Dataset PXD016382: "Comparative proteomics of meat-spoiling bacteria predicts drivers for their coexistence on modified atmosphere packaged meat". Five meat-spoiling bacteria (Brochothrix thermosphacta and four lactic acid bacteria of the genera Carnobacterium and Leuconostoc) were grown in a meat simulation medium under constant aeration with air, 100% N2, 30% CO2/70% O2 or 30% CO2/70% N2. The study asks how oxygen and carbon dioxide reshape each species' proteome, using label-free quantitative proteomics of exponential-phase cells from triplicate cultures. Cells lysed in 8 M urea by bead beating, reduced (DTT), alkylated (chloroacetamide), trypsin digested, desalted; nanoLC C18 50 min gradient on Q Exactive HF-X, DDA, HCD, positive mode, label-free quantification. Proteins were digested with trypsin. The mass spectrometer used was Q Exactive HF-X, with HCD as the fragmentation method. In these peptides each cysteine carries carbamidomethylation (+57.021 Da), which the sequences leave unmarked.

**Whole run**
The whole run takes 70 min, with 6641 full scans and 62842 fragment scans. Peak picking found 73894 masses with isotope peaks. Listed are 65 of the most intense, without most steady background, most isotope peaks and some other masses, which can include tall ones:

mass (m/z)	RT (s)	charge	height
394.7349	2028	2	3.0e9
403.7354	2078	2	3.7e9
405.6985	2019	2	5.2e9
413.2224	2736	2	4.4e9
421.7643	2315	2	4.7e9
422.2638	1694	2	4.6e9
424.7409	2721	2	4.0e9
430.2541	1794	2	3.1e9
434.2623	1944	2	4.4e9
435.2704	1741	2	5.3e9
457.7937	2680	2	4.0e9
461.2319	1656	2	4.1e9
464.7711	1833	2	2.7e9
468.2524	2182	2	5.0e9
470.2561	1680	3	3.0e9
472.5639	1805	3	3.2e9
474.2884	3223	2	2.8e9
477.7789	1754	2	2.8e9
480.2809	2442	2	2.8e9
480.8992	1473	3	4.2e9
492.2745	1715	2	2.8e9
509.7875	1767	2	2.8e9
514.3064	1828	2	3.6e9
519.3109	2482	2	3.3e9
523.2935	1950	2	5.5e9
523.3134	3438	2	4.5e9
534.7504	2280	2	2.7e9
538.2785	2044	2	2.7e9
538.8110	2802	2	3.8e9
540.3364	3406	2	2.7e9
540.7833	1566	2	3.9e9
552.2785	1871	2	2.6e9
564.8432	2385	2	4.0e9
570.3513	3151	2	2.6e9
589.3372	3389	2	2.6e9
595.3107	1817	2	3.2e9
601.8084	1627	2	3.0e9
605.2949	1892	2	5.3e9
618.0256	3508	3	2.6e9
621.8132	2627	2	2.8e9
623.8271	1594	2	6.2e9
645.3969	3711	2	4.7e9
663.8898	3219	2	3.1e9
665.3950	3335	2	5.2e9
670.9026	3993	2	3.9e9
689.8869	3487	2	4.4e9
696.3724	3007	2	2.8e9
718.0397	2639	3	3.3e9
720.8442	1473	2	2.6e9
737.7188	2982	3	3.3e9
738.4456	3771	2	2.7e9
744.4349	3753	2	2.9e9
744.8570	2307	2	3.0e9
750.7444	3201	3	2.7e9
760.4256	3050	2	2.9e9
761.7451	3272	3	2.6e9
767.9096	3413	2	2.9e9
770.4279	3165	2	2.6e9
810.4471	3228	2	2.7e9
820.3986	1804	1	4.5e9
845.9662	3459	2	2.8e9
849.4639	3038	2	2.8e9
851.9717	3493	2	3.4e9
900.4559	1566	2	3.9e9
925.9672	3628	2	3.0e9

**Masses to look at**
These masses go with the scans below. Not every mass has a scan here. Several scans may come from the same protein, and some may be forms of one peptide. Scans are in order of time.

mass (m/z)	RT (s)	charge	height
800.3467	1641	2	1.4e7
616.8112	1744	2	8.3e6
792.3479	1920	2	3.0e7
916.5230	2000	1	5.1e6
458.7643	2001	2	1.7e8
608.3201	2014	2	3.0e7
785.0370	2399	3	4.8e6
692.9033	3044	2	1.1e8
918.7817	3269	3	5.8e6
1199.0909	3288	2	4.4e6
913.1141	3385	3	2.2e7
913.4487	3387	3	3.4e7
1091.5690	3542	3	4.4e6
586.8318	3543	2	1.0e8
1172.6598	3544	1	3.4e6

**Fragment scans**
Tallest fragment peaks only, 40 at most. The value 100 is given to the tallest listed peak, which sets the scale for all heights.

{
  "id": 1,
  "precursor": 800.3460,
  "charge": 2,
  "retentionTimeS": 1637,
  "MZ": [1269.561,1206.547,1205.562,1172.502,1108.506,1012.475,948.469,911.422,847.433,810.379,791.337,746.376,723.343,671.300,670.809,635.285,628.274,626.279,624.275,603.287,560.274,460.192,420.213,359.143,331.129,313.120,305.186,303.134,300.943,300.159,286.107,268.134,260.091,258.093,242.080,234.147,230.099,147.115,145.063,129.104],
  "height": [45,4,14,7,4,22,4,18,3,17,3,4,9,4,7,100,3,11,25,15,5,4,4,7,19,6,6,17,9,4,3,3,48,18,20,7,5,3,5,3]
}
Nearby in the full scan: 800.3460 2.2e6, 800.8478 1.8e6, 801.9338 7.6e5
Candidates:
1. GSDAPCTTSVGM[Oxidation]DASK (confidence 99%)
Fragment matches: 129.104 (y1-H2O) | 145.063 (b2) | 147.115 (y1) | 230.099 (internal PC-CO) | 234.147 (y2) | 242.080 (b3-H2O) | 258.093 (internal PC) | 260.091 (b3) | 303.134 (a4) | 305.186 (y3) | 313.120 (b4-H2O) | 331.129 (b4) | 359.143 (internal PCT) | 420.213 (y4) | 460.192 (internal PCTT) | 560.274 (y6-CH4SO) | 603.287 (y12-CH4SO++) | 624.275 (y6) | 626.279 (y12-H2O++) | 635.285 (y12++) | 670.809 (y13++) | 723.343 (y7) | 746.376 (y8-CH4SO) | 791.337 (precursor-H2O++) | 810.379 (y8) | 911.422 (y9) | 1012.475 (y10) | 1108.506 (y11-CH4SO) | 1172.502 (y11) | 1205.562 (y12-CH4SO) | 1269.561 (y12)

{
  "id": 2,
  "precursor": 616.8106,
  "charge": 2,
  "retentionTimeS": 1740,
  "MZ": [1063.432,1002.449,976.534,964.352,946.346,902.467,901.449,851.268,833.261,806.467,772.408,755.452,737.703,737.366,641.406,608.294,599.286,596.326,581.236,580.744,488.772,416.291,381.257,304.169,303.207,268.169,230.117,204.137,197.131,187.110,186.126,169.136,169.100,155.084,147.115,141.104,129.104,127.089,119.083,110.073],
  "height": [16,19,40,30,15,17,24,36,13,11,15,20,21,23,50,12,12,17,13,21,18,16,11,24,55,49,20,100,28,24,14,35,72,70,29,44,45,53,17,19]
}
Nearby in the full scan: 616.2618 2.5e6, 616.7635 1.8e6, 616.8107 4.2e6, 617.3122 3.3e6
Candidates:
1. AN[Deamidated]GSM[Oxidation]NPQIVGK (confidence 98%)
Fragment matches: 129.104 (y1-H2O) | 147.115 (y1) | 186.126 (y2-H2O) | 187.110 (y2-NH3) | 204.137 (y2) | 303.207 (y3) | 416.291 (y4) | 608.294 (precursor-NH3++) | 641.406 (y6) | 755.452 (y7)

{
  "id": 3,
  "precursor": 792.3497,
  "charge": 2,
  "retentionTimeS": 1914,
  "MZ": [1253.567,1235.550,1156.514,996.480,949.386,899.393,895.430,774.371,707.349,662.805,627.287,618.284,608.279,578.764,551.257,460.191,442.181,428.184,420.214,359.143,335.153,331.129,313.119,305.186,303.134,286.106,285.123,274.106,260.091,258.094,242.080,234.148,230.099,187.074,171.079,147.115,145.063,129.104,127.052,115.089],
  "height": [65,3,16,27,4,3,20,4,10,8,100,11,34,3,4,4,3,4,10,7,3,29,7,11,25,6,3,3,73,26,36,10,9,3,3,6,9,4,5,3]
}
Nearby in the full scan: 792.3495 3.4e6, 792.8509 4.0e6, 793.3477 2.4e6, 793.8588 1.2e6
Relative to scan 1, the neutral mass is about 15.99 Da lighter. Shared peaks include that scan's b2, b3, b4, y1, y2, y3 and y4. Moved by the same mass: scan 1's y6 to 608.279, y7 to 707.349, y9 to 895.430, y10 to 996.480, y11 to 1156.514.
Candidates:
1. GSDAPCTTSVGMDASK (confidence 99%)
Fragment matches: 127.052 (b2-H2O) | 129.104 (y1-H2O) | 145.063 (b2) | 147.115 (y1) | 187.074 (internal DA) | 230.099 (internal PC-CO) | 234.148 (y2) | 242.080 (b3-H2O) | 258.094 (internal PC) | 260.091 (b3) | 274.106 (internal SDA) | 303.134 (a4) | 305.186 (y3) | 313.119 (b4-H2O) | 331.129 (b4) | 359.143 (internal PCT) | 420.214 (y4) | 428.184 (b5) | 460.191 (internal PCTT) | 551.257 (y5) | 578.764 (y11++) | 608.279 (y6) | 618.284 (y12-H2O++) | 627.287 (y12++) | 662.805 (y13++) | 707.349 (y7) | 895.430 (y9) | 996.480 (y10) | 1156.514 (y11) | 1235.550 (y12-H2O) | 1253.567 (y12)

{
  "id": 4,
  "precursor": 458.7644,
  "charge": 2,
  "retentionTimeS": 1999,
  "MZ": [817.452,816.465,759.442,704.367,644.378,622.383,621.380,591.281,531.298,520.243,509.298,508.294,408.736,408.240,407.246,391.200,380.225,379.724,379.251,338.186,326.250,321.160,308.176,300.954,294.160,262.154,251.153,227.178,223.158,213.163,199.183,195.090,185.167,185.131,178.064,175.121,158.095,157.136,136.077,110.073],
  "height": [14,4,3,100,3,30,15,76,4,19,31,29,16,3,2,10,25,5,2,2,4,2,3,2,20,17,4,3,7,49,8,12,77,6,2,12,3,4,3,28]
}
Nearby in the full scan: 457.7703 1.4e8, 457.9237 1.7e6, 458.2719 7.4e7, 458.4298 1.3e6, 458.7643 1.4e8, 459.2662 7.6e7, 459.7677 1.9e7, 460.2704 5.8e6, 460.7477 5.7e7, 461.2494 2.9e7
Candidates:
1. VLIAEESR (confidence 99%)
Fragment matches: 157.136 (internal IA-CO) | 158.095 (y1-NH3) | 175.121 (y1) | 185.131 (internal IA) | 185.167 (a2) | 199.183 (internal LI-CO) | 213.163 (b2) | 227.178 (internal LI) | 262.154 (y2) | 326.250 (b3) | 391.200 (y3) | 520.243 (y4) | 591.281 (y5) | 704.367 (y6) | 817.452 (y7)
Another precursor seems to contribute: VGHIGLYR (2+), giving 294.160 (b3) | 338.186 (y2) | 407.246 (b4) | 508.294 (y4) | 621.380 (y5)

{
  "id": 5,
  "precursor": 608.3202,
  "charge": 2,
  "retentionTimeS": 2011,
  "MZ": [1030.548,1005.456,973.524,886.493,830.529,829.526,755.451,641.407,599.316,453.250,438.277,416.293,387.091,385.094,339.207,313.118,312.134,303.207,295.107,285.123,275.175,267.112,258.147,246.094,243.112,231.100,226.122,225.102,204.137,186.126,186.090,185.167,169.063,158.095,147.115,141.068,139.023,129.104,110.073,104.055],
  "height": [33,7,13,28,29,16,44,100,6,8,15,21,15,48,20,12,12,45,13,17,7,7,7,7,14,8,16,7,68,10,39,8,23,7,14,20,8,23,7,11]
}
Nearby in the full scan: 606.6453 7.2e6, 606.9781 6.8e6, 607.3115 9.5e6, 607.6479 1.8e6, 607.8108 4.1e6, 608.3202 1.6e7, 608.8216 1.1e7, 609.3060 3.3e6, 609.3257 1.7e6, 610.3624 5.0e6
Relative to scan 2, this peptide measures about 16.98 Da lighter. The peaks in common include scan 2's y1, y2, y3, y4, y6 and y7.
Candidates:
1. ANGSMNPQIVGK (confidence 99%)
Fragment matches: 104.055 (M immonium) | 129.104 (y1-H2O) | 147.115 (y1) | 158.095 (a2) | 169.063 (b2-NH3) | 186.090 (b2) | 186.126 (y2-H2O) | 204.137 (y2) | 225.102 (b3-H2O) | 226.122 (internal PQ) | 243.112 (b3) | 246.094 (internal MN) | 303.207 (y3) | 312.134 (b4-H2O) | 313.118 (b4-NH3) | 339.207 (internal PQI) | 416.293 (y4) | 438.277 (internal PQIV) | 453.250 (internal NPQI) | 599.316 (precursor-H2O++) | 641.407 (y6) | 755.451 (y7) | 886.493 (y8) | 973.524 (y9) | 1030.548 (y10)

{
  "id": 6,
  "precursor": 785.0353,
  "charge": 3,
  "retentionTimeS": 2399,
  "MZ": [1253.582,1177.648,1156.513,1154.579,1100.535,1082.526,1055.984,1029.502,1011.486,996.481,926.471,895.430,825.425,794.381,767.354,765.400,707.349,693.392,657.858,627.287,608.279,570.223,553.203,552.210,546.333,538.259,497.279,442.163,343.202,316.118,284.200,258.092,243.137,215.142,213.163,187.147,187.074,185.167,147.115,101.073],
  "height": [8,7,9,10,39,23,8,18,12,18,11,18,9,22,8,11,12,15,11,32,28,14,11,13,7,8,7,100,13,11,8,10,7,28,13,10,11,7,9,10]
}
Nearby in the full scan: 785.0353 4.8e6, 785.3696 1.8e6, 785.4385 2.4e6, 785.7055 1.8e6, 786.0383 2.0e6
Relative to scan 3, this peptide measures about 769.40 Da heavier. The peaks in common include scan 3's y1, y6, y7, y9, y10, y11 and y12++. Moved by the same mass: that scan's b3 to 1029.502 (b9 here), b4 to 1100.535 (b10 here).
Candidates:
1. ELEELRGSDAPCTTSVGMDASK (confidence 90%)
Fragment matches: 147.115 (y1) | 187.074 (internal DA) | 215.142 (a2) | 243.137 (b2) | 258.092 (internal PC) | 608.279 (y6) | 627.287 (y12++) | 707.349 (y7) | 794.381 (y8) | 895.430 (y9) | 996.481 (y10) | 1011.486 (b9-H2O) | 1029.502 (b9) | 1055.984 (y20++) | 1082.526 (b10-H2O) | 1100.535 (b10) | 1156.513 (y11)

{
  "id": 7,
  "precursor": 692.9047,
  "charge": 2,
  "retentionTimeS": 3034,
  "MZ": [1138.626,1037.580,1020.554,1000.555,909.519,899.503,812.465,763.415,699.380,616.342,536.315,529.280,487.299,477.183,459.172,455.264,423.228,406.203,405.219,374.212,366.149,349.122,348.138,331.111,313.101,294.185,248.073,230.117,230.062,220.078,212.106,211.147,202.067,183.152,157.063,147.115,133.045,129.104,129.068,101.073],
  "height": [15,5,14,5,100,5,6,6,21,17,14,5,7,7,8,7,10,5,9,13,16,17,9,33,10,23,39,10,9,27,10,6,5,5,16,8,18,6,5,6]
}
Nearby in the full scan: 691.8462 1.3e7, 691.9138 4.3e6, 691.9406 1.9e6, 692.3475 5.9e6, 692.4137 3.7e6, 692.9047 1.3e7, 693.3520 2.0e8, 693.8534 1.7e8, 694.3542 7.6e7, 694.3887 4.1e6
Candidates:
1. IASLTGLSIPEGAR (confidence 60%)
Fragment matches: 529.280 (y5) | 899.503 (y9) | 1000.555 (y10)

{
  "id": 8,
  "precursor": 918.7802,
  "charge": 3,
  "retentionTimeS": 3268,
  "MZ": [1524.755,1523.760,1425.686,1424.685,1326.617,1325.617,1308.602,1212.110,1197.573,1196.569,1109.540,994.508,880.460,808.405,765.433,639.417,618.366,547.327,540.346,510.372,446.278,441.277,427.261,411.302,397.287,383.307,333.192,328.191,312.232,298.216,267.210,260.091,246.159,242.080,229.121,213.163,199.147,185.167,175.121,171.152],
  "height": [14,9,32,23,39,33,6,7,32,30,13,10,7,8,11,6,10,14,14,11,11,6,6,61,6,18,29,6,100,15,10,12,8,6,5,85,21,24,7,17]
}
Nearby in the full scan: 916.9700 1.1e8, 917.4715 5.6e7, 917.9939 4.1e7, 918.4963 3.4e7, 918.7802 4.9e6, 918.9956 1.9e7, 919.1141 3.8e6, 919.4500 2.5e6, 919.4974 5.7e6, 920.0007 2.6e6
Candidates:
1. GSDAPCTTSVGM[Oxidation]DASKEDLIDVLVEK via the M+1 peak (confidence 25%)
Fragment matches: 242.080 (b3-H2O) | 260.091 (b3) | 880.460 (y16-H2O++) | 1212.110 (y22++)

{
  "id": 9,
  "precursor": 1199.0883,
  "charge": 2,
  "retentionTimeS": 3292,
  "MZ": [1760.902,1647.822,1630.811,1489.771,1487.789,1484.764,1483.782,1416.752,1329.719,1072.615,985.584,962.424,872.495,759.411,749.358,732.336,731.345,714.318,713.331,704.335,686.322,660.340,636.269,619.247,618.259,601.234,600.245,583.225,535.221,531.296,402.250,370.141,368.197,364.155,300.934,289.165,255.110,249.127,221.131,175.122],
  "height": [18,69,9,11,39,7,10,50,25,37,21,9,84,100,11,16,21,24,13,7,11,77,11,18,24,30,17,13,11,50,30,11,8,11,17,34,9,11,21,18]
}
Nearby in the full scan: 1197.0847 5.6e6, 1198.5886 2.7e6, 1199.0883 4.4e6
Candidates:
1. TFDNGTICASEQSIIVEEINR via the M+1 peak (confidence 99%)
Fragment matches: 175.122 (y1) | 221.131 (a2) | 249.127 (b2) | 289.165 (y2) | 364.155 (b3) | 402.250 (y3) | 531.296 (y4) | 535.221 (b5) | 618.259 (b6-H2O) | 619.247 (b6-NH3) | 636.269 (b6) | 660.340 (y5) | 731.345 (b7-H2O) | 732.336 (b7-NH3) | 749.358 (b7) | 759.411 (y6) | 872.495 (y7) | 962.424 (b9-H2O) | 985.584 (y8) | 1072.615 (y9) | 1329.719 (y11) | 1416.752 (y12) | 1487.789 (y13) | 1647.822 (y14) | 1760.902 (y15)

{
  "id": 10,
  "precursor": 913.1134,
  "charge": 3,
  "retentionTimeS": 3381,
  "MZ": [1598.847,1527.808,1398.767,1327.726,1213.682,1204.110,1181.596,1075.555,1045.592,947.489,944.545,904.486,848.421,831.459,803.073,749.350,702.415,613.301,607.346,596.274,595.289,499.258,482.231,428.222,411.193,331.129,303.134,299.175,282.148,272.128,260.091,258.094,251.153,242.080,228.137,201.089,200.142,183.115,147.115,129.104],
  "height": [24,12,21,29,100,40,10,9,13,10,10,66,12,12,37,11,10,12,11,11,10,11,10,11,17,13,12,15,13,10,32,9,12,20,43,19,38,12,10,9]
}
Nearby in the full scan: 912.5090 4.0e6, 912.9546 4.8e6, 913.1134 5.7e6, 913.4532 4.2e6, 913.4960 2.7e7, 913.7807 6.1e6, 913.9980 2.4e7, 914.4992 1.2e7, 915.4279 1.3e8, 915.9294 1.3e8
Compared with scan 3, the neutral mass is about 1153.63 Da heavier. Shared peaks include scan 3's b3, b4 and y1. Moved by the same mass, divided by the ion's charge: that scan's y12++ to 1204.110 (y22++ here).
Candidates:
1. GSDAPCTTSVGMDASKEDLIDVLVEK (confidence 60%)
Fragment matches: 129.104 (y1-H2O) | 147.115 (y1) | 242.080 (b3-H2O) | 260.091 (b3) | 303.134 (a4) | 331.129 (b4) | 702.415 (y6) | 1075.555 (y20++) | 1204.110 (y22++)

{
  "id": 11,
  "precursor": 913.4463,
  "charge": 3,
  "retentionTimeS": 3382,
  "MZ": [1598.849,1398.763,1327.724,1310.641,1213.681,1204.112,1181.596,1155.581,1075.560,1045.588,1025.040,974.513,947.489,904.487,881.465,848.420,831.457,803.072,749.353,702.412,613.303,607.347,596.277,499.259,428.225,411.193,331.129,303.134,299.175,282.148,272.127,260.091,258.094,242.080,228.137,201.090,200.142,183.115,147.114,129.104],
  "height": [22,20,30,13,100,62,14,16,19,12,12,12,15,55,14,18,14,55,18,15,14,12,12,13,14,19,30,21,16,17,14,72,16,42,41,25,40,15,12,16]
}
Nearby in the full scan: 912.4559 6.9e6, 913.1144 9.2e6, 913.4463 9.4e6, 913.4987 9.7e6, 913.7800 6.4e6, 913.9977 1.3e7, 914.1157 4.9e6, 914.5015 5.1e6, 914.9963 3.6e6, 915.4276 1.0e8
Candidates:
1. GSDAPCTTSVGMDASKEDLIDVLVEK via the M+1 peak (confidence 90%)
Fragment matches: 129.104 (y1-H2O) | 147.114 (y1) | 242.080 (b3-H2O) | 260.091 (b3) | 303.134 (a4) | 331.129 (b4) | 702.412 (y6) | 881.465 (y16++) | 974.513 (y18++) | 1025.040 (y19++) | 1075.560 (y20++) | 1155.581 (y21++) | 1204.112 (y22++)

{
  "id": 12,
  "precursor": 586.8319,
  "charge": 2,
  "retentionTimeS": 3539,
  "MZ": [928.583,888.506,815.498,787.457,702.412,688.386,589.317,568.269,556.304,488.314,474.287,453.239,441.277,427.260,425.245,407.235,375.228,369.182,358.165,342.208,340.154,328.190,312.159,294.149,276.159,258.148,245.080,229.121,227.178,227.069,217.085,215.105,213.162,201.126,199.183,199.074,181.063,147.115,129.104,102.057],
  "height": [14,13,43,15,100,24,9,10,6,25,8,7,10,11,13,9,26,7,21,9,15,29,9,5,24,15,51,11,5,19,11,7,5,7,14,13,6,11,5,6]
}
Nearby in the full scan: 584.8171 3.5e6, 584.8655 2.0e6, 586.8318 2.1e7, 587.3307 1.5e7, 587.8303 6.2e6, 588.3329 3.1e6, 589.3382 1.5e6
Candidates:
1. EDLIDVLVEK (confidence 99%)
Fragment matches: 102.057 (a1) | 129.104 (y1-H2O) | 147.115 (y1) | 199.183 (internal LI-CO) | 201.126 (internal DL-CO) | 213.162 (internal VL) | 215.105 (internal DV) | 217.085 (a2) | 227.069 (b2-H2O) | 227.178 (internal LI) | 229.121 (internal DL) | 245.080 (b2) | 258.148 (y2-H2O) | 276.159 (y2) | 328.190 (internal IDV) | 340.154 (b3-H2O) | 342.208 (internal DLI) | 358.165 (b3) | 375.228 (y3) | 427.260 (internal DVLV) | 441.277 (internal LIDV) | 453.239 (b4-H2O) | 488.314 (y4) | 568.269 (b5-H2O) | 702.412 (y6) | 815.498 (y7) | 928.583 (y8)
Another precursor seems to contribute: GDLTVVDWLR (2+), giving 474.287 (y3) | 589.317 (y4) | 688.386 (y5) | 787.457 (y6) | 888.506 (y7)

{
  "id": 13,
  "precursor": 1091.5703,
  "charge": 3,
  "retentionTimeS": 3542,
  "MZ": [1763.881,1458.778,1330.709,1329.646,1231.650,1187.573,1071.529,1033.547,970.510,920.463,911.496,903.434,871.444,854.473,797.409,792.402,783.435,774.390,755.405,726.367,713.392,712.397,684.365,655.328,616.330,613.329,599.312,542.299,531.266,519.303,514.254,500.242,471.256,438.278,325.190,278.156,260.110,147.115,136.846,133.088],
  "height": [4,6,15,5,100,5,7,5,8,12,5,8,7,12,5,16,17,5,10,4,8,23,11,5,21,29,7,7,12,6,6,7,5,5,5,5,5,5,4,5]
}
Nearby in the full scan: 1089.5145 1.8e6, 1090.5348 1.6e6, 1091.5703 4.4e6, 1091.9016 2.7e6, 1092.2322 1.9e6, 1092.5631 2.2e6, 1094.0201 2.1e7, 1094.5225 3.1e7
Candidates:
1. VIEEAAVAAGCPVGAISSMQVPTIQGTDQLMK via the M+1 peak (confidence 99%)
Fragment matches: 147.115 (y1) | 260.110 (internal MQ) | 278.156 (y2) | 325.190 (internal QVP) | 438.278 (internal PVGAI) | 471.256 (b4) | 519.303 (y4) | 613.329 (b6) | 616.330 (y11++) | 712.397 (b7) | 774.390 (y7-H2O) | 783.435 (b8) | 792.402 (y7) | 854.473 (b9) | 903.434 (y8-NH3) | 911.496 (b10) | 920.463 (y8) | 1033.547 (y9) | 1071.529 (b11) | 1231.650 (y11) | 1330.709 (y12) | 1458.778 (y13) | 1763.881 (y16)

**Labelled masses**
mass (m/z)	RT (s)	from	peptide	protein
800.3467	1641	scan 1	GSDAPCTTSVGM[Oxidation]DASK	Acetaldehyde dehydrogenase (Acetylating) (A0AAW9K6A1)
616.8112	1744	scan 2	AN[Deamidated]GSM[Oxidation]NPQIVGK	Acetaldehyde dehydrogenase (Acetylating) (A0AAW9K6A1)
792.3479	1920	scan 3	GSDAPCTTSVGMDASK	Acetaldehyde dehydrogenase (Acetylating) (A0AAW9K6A1)
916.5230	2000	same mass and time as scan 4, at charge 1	VLIAEESR	Acetaldehyde dehydrogenase (Acetylating) (A0AAW9K6A1)
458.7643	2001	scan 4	VLIAEESR	Acetaldehyde dehydrogenase (Acetylating) (A0AAW9K6A1)
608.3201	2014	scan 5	ANGSMNPQIVGK	Acetaldehyde dehydrogenase (Acetylating) (A0AAW9K6A1)
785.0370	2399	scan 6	ELEELRGSDAPCTTSVGMDASK	Acetaldehyde dehydrogenase (Acetylating) (A0AAW9K6A1)
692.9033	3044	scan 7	IASLTGLSIPEGAR (uncertain)	Acetaldehyde dehydrogenase (Acetylating) (A0AAW9K6A1), if the peptide is right
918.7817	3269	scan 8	GSDAPCTTSVGM[Oxidation]DASKEDLIDVLVEK via the M+1 peak (only a guess)	Acetaldehyde dehydrogenase (Acetylating) (A0AAW9K6A1), if the peptide is right
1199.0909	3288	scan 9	TFDNGTICASEQSIIVEEINR via the M+1 peak	Acetaldehyde dehydrogenase (Acetylating) (A0AAW9K6A1)
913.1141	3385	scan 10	GSDAPCTTSVGMDASKEDLIDVLVEK (uncertain)	Acetaldehyde dehydrogenase (Acetylating) (A0AAW9K6A1), if the peptide is right
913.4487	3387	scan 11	GSDAPCTTSVGMDASKEDLIDVLVEK via the M+1 peak	Acetaldehyde dehydrogenase (Acetylating) (A0AAW9K6A1)
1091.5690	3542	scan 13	VIEEAAVAAGCPVGAISSMQVPTIQGTDQLMK via the M+1 peak	Acetaldehyde dehydrogenase (Acetylating) (A0AAW9K6A1)
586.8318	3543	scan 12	EDLIDVLVEK	Acetaldehyde dehydrogenase (Acetylating) (A0AAW9K6A1)
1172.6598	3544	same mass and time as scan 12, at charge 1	EDLIDVLVEK	Acetaldehyde dehydrogenase (Acetylating) (A0AAW9K6A1)

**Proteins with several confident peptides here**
- Scans 1, 2, 3, 4, 5, 6, 9, 11, 12 and 13: 8 peptides of Acetaldehyde dehydrogenase (Acetylating) (RAK27_04075, A0AAW9K6A1). These scans cover residues 157-188, 244-264, 294-305, 324-331 and 451-482 of its 488 residues. Scans 7, 8 and 10 may belong here too.